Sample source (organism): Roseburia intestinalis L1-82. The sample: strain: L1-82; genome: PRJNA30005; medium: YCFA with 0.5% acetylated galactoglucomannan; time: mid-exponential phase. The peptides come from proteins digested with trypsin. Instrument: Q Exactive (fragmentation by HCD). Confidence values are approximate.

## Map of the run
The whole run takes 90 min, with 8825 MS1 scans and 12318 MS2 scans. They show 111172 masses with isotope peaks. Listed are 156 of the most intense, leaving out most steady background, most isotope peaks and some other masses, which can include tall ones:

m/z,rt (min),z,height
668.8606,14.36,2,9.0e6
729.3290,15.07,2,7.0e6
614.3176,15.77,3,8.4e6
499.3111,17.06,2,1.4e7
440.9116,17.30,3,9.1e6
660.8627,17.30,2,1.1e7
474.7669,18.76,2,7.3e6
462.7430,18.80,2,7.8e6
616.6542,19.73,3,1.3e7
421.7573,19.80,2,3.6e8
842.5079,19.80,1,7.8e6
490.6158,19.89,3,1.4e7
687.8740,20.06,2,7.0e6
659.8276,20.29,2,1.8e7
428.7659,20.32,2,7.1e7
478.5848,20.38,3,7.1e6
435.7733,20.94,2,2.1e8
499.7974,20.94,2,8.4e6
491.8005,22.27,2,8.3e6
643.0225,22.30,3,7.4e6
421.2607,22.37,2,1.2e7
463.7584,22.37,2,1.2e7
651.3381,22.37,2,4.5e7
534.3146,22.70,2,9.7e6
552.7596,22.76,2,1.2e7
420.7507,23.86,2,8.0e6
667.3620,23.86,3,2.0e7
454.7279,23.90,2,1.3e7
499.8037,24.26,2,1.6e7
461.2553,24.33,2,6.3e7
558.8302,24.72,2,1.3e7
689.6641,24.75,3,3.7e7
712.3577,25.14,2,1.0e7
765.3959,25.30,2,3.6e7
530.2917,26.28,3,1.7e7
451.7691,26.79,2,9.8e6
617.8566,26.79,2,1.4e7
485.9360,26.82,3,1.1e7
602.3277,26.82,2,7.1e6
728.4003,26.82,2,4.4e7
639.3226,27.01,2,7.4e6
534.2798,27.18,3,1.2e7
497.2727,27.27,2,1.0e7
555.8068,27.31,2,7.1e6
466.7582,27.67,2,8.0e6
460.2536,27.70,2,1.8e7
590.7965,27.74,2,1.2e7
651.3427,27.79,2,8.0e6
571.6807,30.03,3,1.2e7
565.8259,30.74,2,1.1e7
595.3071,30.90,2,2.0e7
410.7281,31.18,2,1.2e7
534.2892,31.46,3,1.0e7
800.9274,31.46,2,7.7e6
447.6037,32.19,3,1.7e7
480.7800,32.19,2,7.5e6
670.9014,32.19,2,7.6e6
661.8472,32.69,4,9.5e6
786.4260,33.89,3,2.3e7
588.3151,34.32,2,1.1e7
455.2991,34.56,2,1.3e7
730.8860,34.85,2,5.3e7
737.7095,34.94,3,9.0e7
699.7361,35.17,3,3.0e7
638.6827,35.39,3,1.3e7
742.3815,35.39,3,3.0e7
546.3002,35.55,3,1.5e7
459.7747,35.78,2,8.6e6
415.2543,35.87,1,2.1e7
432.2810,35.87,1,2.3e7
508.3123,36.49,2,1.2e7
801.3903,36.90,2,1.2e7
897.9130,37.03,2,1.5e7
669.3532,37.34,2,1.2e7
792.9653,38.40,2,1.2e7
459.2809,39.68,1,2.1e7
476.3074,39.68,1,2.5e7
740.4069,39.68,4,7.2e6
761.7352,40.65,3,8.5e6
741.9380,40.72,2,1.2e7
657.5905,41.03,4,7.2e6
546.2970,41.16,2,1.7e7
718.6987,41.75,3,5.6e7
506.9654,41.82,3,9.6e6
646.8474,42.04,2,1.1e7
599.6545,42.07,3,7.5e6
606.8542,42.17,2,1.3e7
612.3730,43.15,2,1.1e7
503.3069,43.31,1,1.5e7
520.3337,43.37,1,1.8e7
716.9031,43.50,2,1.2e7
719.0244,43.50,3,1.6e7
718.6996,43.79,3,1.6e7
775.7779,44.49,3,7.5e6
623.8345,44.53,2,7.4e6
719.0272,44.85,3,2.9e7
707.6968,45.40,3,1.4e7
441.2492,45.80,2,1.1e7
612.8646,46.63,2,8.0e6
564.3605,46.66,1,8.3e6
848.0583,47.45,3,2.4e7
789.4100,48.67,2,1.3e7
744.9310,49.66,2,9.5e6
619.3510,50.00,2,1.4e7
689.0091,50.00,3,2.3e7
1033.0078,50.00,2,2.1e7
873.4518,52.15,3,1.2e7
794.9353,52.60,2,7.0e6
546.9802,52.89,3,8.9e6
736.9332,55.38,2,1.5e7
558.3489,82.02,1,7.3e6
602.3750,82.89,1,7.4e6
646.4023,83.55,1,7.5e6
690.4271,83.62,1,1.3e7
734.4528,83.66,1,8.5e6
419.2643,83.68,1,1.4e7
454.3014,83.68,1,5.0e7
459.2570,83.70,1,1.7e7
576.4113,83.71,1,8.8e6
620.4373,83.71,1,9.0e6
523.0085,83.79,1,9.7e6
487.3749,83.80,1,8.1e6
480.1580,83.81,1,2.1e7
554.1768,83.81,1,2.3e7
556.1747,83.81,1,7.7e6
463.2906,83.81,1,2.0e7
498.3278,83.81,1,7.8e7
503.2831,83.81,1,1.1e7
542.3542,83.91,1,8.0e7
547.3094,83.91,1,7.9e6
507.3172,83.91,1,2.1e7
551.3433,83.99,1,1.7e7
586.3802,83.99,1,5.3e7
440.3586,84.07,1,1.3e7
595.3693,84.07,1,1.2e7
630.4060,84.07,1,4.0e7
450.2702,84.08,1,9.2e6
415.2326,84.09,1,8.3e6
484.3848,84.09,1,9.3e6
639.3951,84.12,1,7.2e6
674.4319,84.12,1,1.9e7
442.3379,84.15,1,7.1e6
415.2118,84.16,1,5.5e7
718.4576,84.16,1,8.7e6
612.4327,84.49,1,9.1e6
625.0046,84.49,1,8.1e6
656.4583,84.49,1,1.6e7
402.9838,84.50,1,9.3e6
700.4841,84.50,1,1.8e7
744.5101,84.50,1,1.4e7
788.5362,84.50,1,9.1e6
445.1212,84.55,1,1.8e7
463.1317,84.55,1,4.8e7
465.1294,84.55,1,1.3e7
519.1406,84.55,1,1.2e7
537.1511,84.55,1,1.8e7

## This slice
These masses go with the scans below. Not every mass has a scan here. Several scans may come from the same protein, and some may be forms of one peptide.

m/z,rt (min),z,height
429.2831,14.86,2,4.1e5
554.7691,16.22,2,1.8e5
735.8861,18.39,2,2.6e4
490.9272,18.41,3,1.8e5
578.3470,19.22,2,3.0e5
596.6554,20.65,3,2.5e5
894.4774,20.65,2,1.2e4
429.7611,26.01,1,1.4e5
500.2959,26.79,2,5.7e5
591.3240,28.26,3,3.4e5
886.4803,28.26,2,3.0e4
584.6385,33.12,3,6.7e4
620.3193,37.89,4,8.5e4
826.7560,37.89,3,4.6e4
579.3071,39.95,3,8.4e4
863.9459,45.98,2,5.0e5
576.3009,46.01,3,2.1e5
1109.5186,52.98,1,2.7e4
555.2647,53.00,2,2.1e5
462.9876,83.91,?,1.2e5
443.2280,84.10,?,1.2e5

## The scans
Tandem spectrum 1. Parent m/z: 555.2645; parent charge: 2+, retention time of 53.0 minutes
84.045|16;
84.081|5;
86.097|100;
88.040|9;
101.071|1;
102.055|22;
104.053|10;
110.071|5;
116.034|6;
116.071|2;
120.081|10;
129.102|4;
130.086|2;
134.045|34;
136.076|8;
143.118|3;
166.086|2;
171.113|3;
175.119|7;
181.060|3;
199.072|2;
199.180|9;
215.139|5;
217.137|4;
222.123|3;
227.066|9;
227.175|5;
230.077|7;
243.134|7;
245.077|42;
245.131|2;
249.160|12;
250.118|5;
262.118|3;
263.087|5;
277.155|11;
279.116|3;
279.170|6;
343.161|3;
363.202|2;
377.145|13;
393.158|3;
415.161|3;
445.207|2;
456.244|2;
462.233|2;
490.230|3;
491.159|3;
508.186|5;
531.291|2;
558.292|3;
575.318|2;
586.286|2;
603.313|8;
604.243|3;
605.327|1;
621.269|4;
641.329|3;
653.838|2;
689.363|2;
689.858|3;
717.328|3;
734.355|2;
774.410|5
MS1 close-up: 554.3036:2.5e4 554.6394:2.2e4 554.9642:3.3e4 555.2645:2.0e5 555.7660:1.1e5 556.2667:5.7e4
Marked peaks: imm. E-H2O = 84.045; imm. L/I = 86.097; imm. D = 88.040; imm. E = 102.055; imm. M = 104.053; y1-H2O = 116.034; imm. F = 120.081; y1 = 134.045; a2 = 199.180; internal-IE-CO = 215.139; internal-MI-CO = 217.137; b2 = 227.175; internal-DN = 230.077; internal-IE = 243.134; y2-H2O = 245.077; internal-MI = 245.131; internal-NF = 262.118; y2 = 263.087; internal-FM = 279.116; internal-IDN = 343.161; internal-DNF = 377.145; internal-NFM = 393.158; b4 = 456.244; internal-IDNF = 490.230; internal-DNFM = 508.186; a5 = 575.318; b5-NH3 = 586.286; b5 = 603.313; b6-NH3 = 717.328; b6 = 734.355
Top candidate: LIDNFMIED (99%)
Source protein: Pantothenate synthetase (panC, C7GCJ0)

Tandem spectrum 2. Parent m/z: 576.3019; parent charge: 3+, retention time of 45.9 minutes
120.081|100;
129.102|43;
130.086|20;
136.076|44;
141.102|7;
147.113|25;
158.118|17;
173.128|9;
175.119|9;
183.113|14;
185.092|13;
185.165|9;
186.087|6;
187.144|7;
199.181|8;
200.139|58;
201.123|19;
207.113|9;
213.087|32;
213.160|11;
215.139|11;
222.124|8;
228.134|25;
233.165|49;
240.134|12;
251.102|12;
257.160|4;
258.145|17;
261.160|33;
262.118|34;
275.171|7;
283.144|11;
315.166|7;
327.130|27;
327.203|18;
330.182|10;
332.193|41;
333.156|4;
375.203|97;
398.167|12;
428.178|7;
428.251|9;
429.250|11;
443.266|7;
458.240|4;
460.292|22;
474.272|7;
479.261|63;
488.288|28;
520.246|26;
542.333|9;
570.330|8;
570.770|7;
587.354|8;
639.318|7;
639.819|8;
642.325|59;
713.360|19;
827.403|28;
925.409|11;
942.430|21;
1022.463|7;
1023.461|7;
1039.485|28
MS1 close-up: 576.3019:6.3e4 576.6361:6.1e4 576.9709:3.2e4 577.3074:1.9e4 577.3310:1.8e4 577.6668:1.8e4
Marked peaks: imm. F = 120.081; y1-H2O = 129.102; y1-NH3 = 130.086; imm. Y = 136.076; y1 = 147.113; internal-VT-CO = 173.128; internal-VT-H2O = 183.113; internal-PD-CO = 185.092; internal-IV-CO = 185.165; internal-NA = 186.087; internal-NI-CO = 200.139; internal-VT = 201.123; internal-PD = 213.087; internal-IV = 213.160; internal-NI = 228.134; a2 = 233.165; y4(2+) = 240.134; y2-H2O = 257.160; y2-NH3 = 258.145; b2 = 261.160; internal-FN = 262.118; y2 = 275.171; y3-NH3 = 315.166; internal-PDN = 327.130; internal-NIV = 327.203; y3 = 332.193; internal-FGQ = 333.156; b3 = 375.203; internal-PDNA = 398.167; internal-TPDN = 428.178; internal-NIVT = 428.251; a4 = 460.292; internal-FNIV = 474.272; y4 = 479.261; b4 = 488.288; y9(2+) = 520.246; b5-NH3 = 570.330; y10(2+) = 570.770; b5 = 587.354; y5 = 642.325; y6 = 713.360; y7 = 827.403; y8-NH3 = 925.409; y8 = 942.430; y9-NH3 = 1022.463; y9-NH3+i = 1023.461; y9 = 1039.485
Top candidate: LFNIVTPDNAYFGQK (99%)
Source protein: Pantothenate synthetase (panC, C7GCJ0)

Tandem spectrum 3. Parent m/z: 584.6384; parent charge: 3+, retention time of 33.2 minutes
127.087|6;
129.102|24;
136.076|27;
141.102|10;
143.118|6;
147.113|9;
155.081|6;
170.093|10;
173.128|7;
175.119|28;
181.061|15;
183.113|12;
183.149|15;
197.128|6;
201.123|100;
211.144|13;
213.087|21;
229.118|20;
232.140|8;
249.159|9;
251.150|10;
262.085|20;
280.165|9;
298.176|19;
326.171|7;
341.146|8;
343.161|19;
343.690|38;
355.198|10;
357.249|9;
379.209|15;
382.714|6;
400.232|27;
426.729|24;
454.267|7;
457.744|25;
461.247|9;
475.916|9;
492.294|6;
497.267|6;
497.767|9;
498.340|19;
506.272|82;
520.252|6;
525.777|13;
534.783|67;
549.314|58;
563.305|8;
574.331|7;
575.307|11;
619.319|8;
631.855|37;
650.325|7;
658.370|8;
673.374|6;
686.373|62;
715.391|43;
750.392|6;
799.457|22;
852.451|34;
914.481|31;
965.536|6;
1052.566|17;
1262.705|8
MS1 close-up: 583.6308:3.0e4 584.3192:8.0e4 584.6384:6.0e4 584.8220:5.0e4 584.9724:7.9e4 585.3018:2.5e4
Marked peaks: y1 = 175.119; a2 = 201.123; b2 = 229.118; internal-PLS-H2O = 280.165; internal-PLS = 298.176; b3 = 343.161; y7(2+) = 426.729; y4 = 498.340; precursor-CH4SO(3+) = 563.305; y11(2+) = 631.855; y5 = 658.370; y6 = 715.391; y7 = 852.451; y8 = 965.536; y9 = 1052.566; y11 = 1262.705
Top candidate: DLNM[Oxidation]PLSIHGC[Carbamidomethyl]PIIR (99%)
Source protein: Pantothenate synthetase (panC, C7GCJ0)

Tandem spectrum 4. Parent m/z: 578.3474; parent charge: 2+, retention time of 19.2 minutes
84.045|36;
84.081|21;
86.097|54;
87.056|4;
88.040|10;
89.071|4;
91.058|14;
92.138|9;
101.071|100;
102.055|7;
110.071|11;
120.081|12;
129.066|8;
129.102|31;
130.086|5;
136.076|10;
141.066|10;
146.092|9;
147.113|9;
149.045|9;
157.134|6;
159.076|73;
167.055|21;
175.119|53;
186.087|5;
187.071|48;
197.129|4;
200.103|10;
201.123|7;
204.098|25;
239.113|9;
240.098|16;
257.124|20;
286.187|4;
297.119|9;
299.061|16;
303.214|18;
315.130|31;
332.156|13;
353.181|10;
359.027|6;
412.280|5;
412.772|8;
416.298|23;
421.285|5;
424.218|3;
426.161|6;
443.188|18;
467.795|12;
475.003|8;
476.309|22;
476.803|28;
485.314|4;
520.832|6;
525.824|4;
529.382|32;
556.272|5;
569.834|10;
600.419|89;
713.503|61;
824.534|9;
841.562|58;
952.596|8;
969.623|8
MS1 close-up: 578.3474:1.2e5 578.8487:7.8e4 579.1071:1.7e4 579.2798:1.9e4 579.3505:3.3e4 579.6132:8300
Marked peaks: imm. Q-NH3 = 84.045; imm. K-NH3 = 84.081; imm. L/I = 86.097; a1 = 88.040; imm. Q = 101.071; a2 = 159.076; y1 = 175.119; b2 = 187.071; internal-AQ = 200.103; internal-QQ = 257.124; y2-NH3 = 286.187; b3-H2O = 297.119; y2 = 303.214; b3 = 315.130; y7-NH3(2+) = 412.772; y3 = 416.298; y7(2+) = 421.285; b4-NH3 = 426.161; b4 = 443.188; y8-NH3(2+) = 476.803; y8(2+) = 485.314; y9(2+) = 520.832; y4 = 529.382; b5 = 556.272; precursor-NH3(2+) = 569.834; y5 = 600.419; y6 = 713.503; y7-NH3 = 824.534; y7 = 841.562; y8-NH3 = 952.596; y8 = 969.623
Top candidate: DAQQLAIIKR (99%)
Source protein: Pantothenate synthetase (panC, C7GCJ0)

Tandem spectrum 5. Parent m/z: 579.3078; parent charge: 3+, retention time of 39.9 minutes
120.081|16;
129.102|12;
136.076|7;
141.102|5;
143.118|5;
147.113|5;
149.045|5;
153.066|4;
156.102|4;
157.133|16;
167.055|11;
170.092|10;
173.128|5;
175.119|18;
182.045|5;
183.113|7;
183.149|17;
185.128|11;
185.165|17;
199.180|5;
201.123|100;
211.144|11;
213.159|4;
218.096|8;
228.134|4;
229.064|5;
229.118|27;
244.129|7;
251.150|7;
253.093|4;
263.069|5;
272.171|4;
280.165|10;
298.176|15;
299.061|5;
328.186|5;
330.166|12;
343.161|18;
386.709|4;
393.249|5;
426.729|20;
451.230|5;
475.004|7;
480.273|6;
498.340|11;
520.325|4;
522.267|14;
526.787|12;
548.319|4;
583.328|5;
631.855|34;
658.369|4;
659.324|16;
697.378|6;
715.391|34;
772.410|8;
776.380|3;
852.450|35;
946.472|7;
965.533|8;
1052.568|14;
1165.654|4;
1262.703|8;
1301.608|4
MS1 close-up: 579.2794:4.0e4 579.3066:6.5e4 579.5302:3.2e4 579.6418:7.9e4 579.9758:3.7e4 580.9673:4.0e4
Relative to scan 3, the neutral mass is about 15.99 Da lighter. Recurring here: that scan's y5, y6, y7, y7(2+), y8, y9, y11 and y11(2+).
Marked peaks: y1 = 175.119; internal-PL-CO = 183.149; a2 = 201.123; internal-PL = 211.144; internal-LN = 228.134; b2 = 229.118; internal-IH = 251.150; internal-PLS-H2O = 280.165; internal-PLS = 298.176; b3 = 343.161; y7(2+) = 426.729; y4 = 498.340; y9(2+) = 526.787; internal-PLSIH = 548.319; y10(2+) = 583.328; y11(2+) = 631.855; y5 = 658.369; y12(2+) = 697.378; y6 = 715.391; y7 = 852.450; y8 = 965.533; y9 = 1052.568; y10 = 1165.654; y11 = 1262.703
Top candidate: DLNMPLSIHGC[Carbamidomethyl]PIIR (99%)
Source protein: Pantothenate synthetase (panC, C7GCJ0)

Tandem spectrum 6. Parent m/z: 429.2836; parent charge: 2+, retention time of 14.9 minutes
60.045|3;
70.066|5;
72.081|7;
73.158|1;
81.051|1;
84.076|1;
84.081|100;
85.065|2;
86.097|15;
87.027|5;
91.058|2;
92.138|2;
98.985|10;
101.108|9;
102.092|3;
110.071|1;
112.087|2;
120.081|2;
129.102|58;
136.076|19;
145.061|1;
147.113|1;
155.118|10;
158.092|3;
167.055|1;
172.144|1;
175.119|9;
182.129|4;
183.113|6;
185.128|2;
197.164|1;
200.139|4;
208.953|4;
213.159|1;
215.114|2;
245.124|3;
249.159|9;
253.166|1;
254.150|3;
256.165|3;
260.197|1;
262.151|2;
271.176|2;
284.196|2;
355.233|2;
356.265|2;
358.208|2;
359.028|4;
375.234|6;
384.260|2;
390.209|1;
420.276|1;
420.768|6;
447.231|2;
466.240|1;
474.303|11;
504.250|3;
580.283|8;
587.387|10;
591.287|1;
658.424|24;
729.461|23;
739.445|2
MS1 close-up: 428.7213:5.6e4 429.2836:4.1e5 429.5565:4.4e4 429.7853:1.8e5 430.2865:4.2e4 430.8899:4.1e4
Marked peaks: imm. S = 60.045; imm. V = 72.081; imm. K-NH3 = 84.081; imm. L/I = 86.097; a1 = 101.108; imm. R-NH3 = 112.087; y1-NH3 = 158.092; a2 = 172.144; y1 = 175.119; b2-H2O = 182.129; b2-NH3 = 183.113; b2 = 200.139; y2-NH3 = 245.124; b3-H2O = 253.166; b3-NH3 = 254.150; internal-AAL = 256.165; y2 = 262.151; b3 = 271.176; internal-ALV = 284.196; internal-AALV = 355.233; a4 = 356.265; y3-NH3 = 358.208; y3 = 375.234; b4 = 384.260; precursor-H2O(2+) = 420.276; precursor-NH3(2+) = 420.768; y4 = 474.303; y5 = 587.387; y6 = 658.424; y7 = 729.461
Top candidate: KAALVLSR (99%)
Source protein: Pantothenate synthetase (panC, C7GCJ0)

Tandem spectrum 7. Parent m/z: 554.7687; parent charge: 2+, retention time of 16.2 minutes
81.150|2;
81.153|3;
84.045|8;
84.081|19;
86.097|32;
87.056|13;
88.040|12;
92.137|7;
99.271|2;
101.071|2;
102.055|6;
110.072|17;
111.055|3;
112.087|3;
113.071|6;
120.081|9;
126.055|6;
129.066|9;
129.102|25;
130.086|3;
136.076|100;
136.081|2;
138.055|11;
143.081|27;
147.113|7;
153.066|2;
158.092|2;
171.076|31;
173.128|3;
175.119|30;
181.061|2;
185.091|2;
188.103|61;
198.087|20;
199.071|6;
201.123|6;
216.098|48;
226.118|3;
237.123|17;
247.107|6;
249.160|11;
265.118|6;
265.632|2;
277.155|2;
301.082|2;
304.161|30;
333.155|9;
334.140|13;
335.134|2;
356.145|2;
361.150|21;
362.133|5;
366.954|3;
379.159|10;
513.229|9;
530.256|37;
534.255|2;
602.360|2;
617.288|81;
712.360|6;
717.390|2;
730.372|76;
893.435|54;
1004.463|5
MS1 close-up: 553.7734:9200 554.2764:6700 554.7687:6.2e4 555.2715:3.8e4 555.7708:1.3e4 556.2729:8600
Marked peaks: imm. E-H2O = 84.045; imm. L/I = 86.097; a1 = 87.056; imm. E = 102.055; imm. R-NH3 = 112.087; imm. Y = 136.076; y1-NH3 = 158.092; internal-LS-CO = 173.128; y1 = 175.119; internal-SP = 185.091; a2 = 188.103; b2-H2O = 198.087; b2-NH3 = 199.071; internal-LS = 201.123; b2 = 216.098; internal-TY-CO = 237.123; internal-TY-H2O = 247.107; internal-YL-CO = 249.160; internal-TY = 265.118; y4(2+) = 265.632; internal-YL = 277.155; y2 = 304.161; internal-PEE = 356.145; b3-H2O = 361.150; b3-NH3 = 362.133; b3 = 379.159; y4-NH3 = 513.229; y4 = 530.256; y5 = 617.288; y6-H2O = 712.360; y6 = 730.372; y7 = 893.435
Top candidate: NTYLSPEER (99%)
Source protein: Pantothenate synthetase (panC, C7GCJ0)

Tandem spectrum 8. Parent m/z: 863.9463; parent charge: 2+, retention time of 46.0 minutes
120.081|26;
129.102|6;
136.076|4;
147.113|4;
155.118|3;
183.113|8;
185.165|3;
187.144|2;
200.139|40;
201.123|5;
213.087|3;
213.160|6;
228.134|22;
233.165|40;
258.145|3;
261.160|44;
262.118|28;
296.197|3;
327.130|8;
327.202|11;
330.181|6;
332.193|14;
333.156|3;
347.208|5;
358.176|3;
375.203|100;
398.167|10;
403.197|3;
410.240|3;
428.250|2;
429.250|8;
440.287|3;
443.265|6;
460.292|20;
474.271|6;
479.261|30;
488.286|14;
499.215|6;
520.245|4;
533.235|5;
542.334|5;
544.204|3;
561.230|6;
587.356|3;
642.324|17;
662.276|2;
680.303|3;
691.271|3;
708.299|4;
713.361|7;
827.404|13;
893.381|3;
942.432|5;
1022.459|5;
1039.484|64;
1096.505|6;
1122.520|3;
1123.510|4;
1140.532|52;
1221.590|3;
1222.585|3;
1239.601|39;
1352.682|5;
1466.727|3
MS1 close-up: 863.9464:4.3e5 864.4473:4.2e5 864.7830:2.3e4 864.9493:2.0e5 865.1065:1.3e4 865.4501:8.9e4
Same neutral mass as scan 2, in a different charge state and at about the same time. Shared peaks include that scan's y3, y4, y5, y6, y7, y8, y9 and y9(2+).
Marked peaks: imm. F = 120.081; y1-H2O = 129.102; imm. Y = 136.076; y1 = 147.113; internal-VT-H2O = 183.113; internal-IV-CO = 185.165; internal-NI-CO = 200.139; internal-VT = 201.123; internal-PD = 213.087; internal-IV = 213.160; internal-NI = 228.134; a2 = 233.165; y2-NH3 = 258.145; b2 = 261.160; internal-FN = 262.118; internal-PDN = 327.130; internal-NIV = 327.202; y3 = 332.193; internal-FGQ = 333.156; a3 = 347.208; b3-NH3 = 358.176; b3 = 375.203; internal-PDNA = 398.167; internal-NIVT = 428.250; a4 = 460.292; internal-FNIV = 474.271; y4 = 479.261; b4 = 488.286; y9(2+) = 520.245; internal-PDNAY = 561.230; b5 = 587.356; y5 = 642.324; internal-PDNAYF = 708.299; y6 = 713.361; y7 = 827.404; y8 = 942.432; y9-NH3 = 1022.459; y9 = 1039.484; y10-H2O = 1122.520; y10-NH3 = 1123.510; y10 = 1140.532; y11-H2O = 1221.590; y11-H2O+i = 1222.585; y11 = 1239.601; y12 = 1352.682; y13 = 1466.727
Top candidate: LFNIVTPDNAYFGQK (99%)
Source protein: Pantothenate synthetase (panC, C7GCJ0)

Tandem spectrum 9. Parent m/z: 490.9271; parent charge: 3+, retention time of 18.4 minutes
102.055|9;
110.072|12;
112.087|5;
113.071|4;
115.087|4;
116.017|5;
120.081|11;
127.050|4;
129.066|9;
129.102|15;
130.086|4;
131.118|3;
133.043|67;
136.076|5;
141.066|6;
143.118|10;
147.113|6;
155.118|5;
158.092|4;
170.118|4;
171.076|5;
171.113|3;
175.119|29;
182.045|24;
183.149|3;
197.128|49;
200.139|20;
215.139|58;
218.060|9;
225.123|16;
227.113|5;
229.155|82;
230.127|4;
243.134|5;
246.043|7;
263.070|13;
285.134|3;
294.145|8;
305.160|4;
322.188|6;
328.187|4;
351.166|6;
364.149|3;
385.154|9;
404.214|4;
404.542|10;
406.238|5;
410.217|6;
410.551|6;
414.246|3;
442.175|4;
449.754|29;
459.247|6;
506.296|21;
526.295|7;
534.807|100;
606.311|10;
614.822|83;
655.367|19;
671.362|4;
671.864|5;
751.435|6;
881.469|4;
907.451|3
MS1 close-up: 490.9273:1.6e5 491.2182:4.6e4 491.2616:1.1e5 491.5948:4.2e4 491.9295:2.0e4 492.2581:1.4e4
Marked peaks: a1 = 102.055; imm. H = 110.072; imm. R-NH3 = 112.087; imm. F = 120.081; imm. C(cam) = 133.043; internal-GL-CO = 143.118; y1-NH3 = 158.092; internal-GL = 171.113; y1 = 175.119; internal-PV = 197.128; a2 = 215.139; internal-C[Carbamidomethyl]G = 218.060; b2-H2O = 225.123; y3(2+) = 230.127; b2 = 243.134; internal-HF = 285.134; y2-NH3 = 305.160; y2 = 322.188; y5(2+) = 328.187; b3-H2O = 385.154; y6(2+) = 406.238; y10(3+) = 410.217; y10(3+)+i = 410.551; internal-GLSR = 414.246; b4-H2O = 442.175; y7(2+) = 449.754; y3 = 459.247; y8(2+) = 506.296; y9-NH3(2+) = 526.295; y9(2+) = 534.807; y10-NH3(2+) = 606.311; y10(2+) = 614.822; y5 = 655.367; y11(2+) = 671.362; y11(2+)+i = 671.864; y7-NH3 = 881.469
Top candidate: ELC[Carbamidomethyl]GLSRPVHFR (99%)
Source protein: Pantothenate synthetase (panC, C7GCJ0)

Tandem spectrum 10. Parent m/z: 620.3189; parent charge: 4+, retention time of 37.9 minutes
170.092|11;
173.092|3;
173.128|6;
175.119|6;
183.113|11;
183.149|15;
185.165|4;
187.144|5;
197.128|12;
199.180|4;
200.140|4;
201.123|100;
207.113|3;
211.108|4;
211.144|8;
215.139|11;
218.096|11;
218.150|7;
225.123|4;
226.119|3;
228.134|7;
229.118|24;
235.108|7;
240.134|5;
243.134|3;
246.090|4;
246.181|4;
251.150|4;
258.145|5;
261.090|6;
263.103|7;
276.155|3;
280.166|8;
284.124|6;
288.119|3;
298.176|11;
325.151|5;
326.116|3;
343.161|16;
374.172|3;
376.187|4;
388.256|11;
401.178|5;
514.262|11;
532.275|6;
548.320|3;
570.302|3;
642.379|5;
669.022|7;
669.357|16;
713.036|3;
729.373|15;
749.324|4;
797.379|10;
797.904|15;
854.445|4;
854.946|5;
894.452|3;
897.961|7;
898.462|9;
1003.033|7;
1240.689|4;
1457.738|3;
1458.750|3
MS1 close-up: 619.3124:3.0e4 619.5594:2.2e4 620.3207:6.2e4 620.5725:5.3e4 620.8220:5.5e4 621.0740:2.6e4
Against scan 5, the neutral mass is about 742.34 Da heavier. The peaks in common include that scan's b2 and b3. Moved by the same mass, divided by the ion's charge: that scan's y4 to 1240.689 (y11 here), y6 to 1457.738 (y13 here), y7(2+) to 797.904 (y14(2+) here), y9(2+) to 897.961 (y16(2+) here), y11(2+) to 1003.033 (y18(2+) here).
Marked peaks: internal-PL-CO = 183.149; y2-H2O = 200.140; a2 = 201.123; b2-H2O = 211.108; internal-PL = 211.144; internal-NM-CO = 218.096; y2 = 218.150; internal-LN = 228.134; b2 = 229.118; internal-NM = 246.090; internal-IH = 251.150; internal-PLS-H2O = 280.166; internal-PLS = 298.176; b3-H2O = 325.151; b3 = 343.161; y4 = 388.256; y14(3+) = 532.275; internal-PLSIH = 548.320; y18(3+) = 669.022; y18(3+)+i = 669.357; y13(2+) = 729.373; y14(2+) = 797.904; y15(2+) = 854.445; y15(2+)+i = 854.946; y16(2+) = 897.961; y16(2+)+i = 898.462; y18(2+) = 1003.033; y11 = 1240.689; y13 = 1457.738; y13+i = 1458.750
Top candidate: DLNMPLSIHGC[Carbamidomethyl]PIIREEDGLAK (90%)
Source protein: Pantothenate synthetase (panC, C7GCJ0)

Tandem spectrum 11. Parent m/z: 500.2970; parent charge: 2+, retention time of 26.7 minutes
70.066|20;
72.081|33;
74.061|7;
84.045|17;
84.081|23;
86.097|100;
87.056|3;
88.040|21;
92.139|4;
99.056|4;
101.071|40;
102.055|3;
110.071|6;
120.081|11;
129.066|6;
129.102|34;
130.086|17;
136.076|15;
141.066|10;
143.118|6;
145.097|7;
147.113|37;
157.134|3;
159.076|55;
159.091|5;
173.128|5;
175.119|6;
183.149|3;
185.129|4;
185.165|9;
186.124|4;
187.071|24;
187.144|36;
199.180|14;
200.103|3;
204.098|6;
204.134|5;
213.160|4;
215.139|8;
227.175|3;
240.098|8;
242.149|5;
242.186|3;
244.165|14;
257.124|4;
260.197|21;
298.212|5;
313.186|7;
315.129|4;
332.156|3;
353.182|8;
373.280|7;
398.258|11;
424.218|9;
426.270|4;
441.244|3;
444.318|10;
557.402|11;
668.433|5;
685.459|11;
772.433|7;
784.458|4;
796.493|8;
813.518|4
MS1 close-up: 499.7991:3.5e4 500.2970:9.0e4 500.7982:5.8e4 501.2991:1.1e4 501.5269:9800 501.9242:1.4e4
Against scan 4, the neutral mass is about 156.10 Da lighter. Shared peaks include that scan's b2 and b3. Shifted by that mass: that scan's y2 to 147.113 (y1 here), y3 to 260.197 (y2 here), y4 to 373.280 (y3 here), y5 to 444.318 (y4 here), y6 to 557.402 (y5 here).
Marked peaks: imm. Q-NH3 = 84.045; imm. K-NH3 = 84.081; imm. L/I = 86.097; a1 = 88.040; imm. Q = 101.071; y1-H2O = 129.102; y1-NH3 = 130.086; y1 = 147.113; internal-LA-CO = 157.134; a2 = 159.076; internal-LA = 185.129; b2 = 187.071; internal-II-CO = 199.180; internal-AQ = 200.103; internal-II = 227.175; internal-QL = 242.149; y2-H2O = 242.186; internal-QQ = 257.124; y2 = 260.197; internal-LAI = 298.212; internal-QLA = 313.186; b3 = 315.129; y3 = 373.280; internal-QLAI = 426.270; internal-AQQL = 441.244; y4 = 444.318; y5 = 557.402; y6-NH3 = 668.433; y6 = 685.459; y7-NH3 = 796.493; y7 = 813.518
Top candidate: DAQQLAIIK (99%)
Source protein: Pantothenate synthetase (panC, C7GCJ0)

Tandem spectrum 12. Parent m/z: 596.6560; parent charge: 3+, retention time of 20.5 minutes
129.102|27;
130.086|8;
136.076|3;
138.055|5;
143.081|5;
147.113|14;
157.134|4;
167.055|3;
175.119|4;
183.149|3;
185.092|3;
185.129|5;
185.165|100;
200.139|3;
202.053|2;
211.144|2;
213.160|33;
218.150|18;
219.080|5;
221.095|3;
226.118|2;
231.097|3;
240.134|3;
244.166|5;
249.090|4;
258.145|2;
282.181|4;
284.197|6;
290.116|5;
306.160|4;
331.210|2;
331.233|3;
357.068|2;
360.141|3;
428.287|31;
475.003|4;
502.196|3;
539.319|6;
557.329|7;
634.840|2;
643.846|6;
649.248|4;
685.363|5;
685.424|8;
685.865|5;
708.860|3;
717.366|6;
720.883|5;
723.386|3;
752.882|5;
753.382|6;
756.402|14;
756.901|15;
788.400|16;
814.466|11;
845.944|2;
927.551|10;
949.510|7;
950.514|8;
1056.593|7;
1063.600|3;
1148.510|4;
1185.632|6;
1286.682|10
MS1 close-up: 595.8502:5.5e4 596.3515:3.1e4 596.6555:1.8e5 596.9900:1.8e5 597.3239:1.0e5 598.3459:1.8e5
Marked peaks: y1-H2O = 129.102; y1-NH3 = 130.086; internal-AA = 143.081; y1 = 147.113; internal-IA-CO = 157.134; internal-PL-CO = 183.149; internal-IA = 185.129; a2 = 185.165; y2-H2O = 200.139; internal-PL = 211.144; b2 = 213.160; y2 = 218.150; internal-AM[Oxidation] = 219.080; internal-M[Oxidation]T-CO = 221.095; internal-TE = 231.097; internal-EK-H2O = 240.134; internal-M[Oxidation]T = 249.090; internal-EK = 258.145; internal-PLA = 282.181; b3 = 284.197; internal-AAM[Oxidation] = 290.116; y3 = 331.233; internal-TEE = 360.141; y4 = 428.287; y5-H2O = 539.319; y5 = 557.329; y11-H2O(2+) = 634.840; y11(2+) = 643.846; y12-CH4SO(2+) = 685.363; y6 = 685.424; y12-CH4SO(2+)+i = 685.865; y12(2+) = 717.366; y13-CH4SO(2+) = 720.883; y13(2+) = 752.882; y13(2+)+i = 753.382; y14-CH4SO(2+) = 756.402; y14-CH4SO(2+)+i = 756.901; y14(2+) = 788.400; y7 = 814.466; y8 = 927.551; y9 = 1056.593; y10 = 1185.632; y11 = 1286.682
Top candidate: VIAAM[Oxidation]TEEIEKEPLAK (99%)
Source protein: Pantothenate synthetase (panC, C7GCJ0)

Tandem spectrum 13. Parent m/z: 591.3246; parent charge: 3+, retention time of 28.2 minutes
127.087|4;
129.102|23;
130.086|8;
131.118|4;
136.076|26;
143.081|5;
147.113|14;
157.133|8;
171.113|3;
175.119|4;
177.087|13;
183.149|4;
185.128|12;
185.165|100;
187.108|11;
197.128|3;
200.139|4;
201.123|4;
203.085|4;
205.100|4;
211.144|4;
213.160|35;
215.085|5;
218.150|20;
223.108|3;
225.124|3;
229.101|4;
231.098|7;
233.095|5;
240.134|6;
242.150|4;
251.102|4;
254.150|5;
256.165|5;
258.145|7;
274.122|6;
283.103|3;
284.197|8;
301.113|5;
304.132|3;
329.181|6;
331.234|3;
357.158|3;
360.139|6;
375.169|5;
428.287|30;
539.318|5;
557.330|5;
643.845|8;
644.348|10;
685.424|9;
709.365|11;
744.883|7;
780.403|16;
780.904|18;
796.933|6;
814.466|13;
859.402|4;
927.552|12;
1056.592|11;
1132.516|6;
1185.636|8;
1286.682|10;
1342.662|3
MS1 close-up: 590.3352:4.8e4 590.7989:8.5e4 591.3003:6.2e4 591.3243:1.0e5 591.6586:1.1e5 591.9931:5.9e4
Relative to scan 12, the neutral mass is about 15.99 Da lighter. The peaks in common include scan 12's y5, y6, y7, y8, y9, y10, y11 and y11(2+). Shifted by that mass, divided by the ion's charge: that scan's y12(2+) to 709.365, y13(2+) to 744.883, y14(2+) to 780.403.
Marked peaks: y1-H2O = 129.102; y1-NH3 = 130.086; internal-AA = 143.081; y1 = 147.113; internal-IA-CO = 157.133; internal-PL-CO = 183.149; internal-IA = 185.128; a2 = 185.165; y2-H2O = 200.139; y2-NH3 = 201.123; internal-AM = 203.085; internal-MT-CO = 205.100; internal-PL = 211.144; b2 = 213.160; internal-MT-H2O = 215.085; y2 = 218.150; internal-TE = 231.098; internal-MT = 233.095; internal-EK-H2O = 240.134; internal-IAA = 256.165; internal-EK = 258.145; internal-AAM = 274.122; b3 = 284.197; internal-AMT = 304.132; y3 = 331.234; internal-TEE = 360.139; internal-AAMT = 375.169; y4 = 428.287; y5-H2O = 539.318; y5 = 557.330; y11(2+) = 643.845; y11(2+)+i = 644.348; y6 = 685.424; y12(2+) = 709.365; y13(2+) = 744.883; y14(2+) = 780.403; y14(2+)+i = 780.904; y7 = 814.466; y8 = 927.552; y9 = 1056.592; y10 = 1185.636; y11 = 1286.682
Top candidate: VIAAMTEEIEKEPLAK (99%)
Source protein: Pantothenate synthetase (panC, C7GCJ0)

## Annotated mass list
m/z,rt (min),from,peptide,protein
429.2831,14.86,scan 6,KAALVLSR,panC
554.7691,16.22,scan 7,NTYLSPEER,panC
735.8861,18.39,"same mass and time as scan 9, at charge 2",ELC[Carbamidomethyl]GLSRPVHFR,panC
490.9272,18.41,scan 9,ELC[Carbamidomethyl]GLSRPVHFR,panC
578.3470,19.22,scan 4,DAQQLAIIKR,panC
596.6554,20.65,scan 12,VIAAM[Oxidation]TEEIEKEPLAK,panC
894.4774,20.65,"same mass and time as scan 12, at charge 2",VIAAM[Oxidation]TEEIEKEPLAK,panC
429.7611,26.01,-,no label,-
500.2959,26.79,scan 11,DAQQLAIIK,panC
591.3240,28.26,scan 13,VIAAMTEEIEKEPLAK,panC
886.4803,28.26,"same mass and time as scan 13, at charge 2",VIAAMTEEIEKEPLAK,panC
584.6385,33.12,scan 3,DLNM[Oxidation]PLSIHGC[Carbamidomethyl]PIIR,panC
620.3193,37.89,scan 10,DLNMPLSIHGC[Carbamidomethyl]PIIREEDGLAK,panC
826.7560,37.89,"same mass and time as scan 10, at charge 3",DLNMPLSIHGC[Carbamidomethyl]PIIREEDGLAK,panC
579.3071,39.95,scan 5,DLNMPLSIHGC[Carbamidomethyl]PIIR,panC
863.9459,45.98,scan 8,LFNIVTPDNAYFGQK,panC
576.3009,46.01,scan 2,LFNIVTPDNAYFGQK,panC
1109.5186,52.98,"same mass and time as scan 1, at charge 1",LIDNFMIED,panC
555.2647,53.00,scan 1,LIDNFMIED,panC
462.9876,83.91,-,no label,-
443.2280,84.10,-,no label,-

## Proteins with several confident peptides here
- Scans 1, 2, 3, 4, 5, 6, 7, 8, 9, 10, 11, 12 and 13: 10 peptides of Pantothenate synthetase (panC, C7GCJ0). These scans cover residues 115-126, 135-159, 163-184, 188-204, 223-238 and 273-281 of its 281 residues.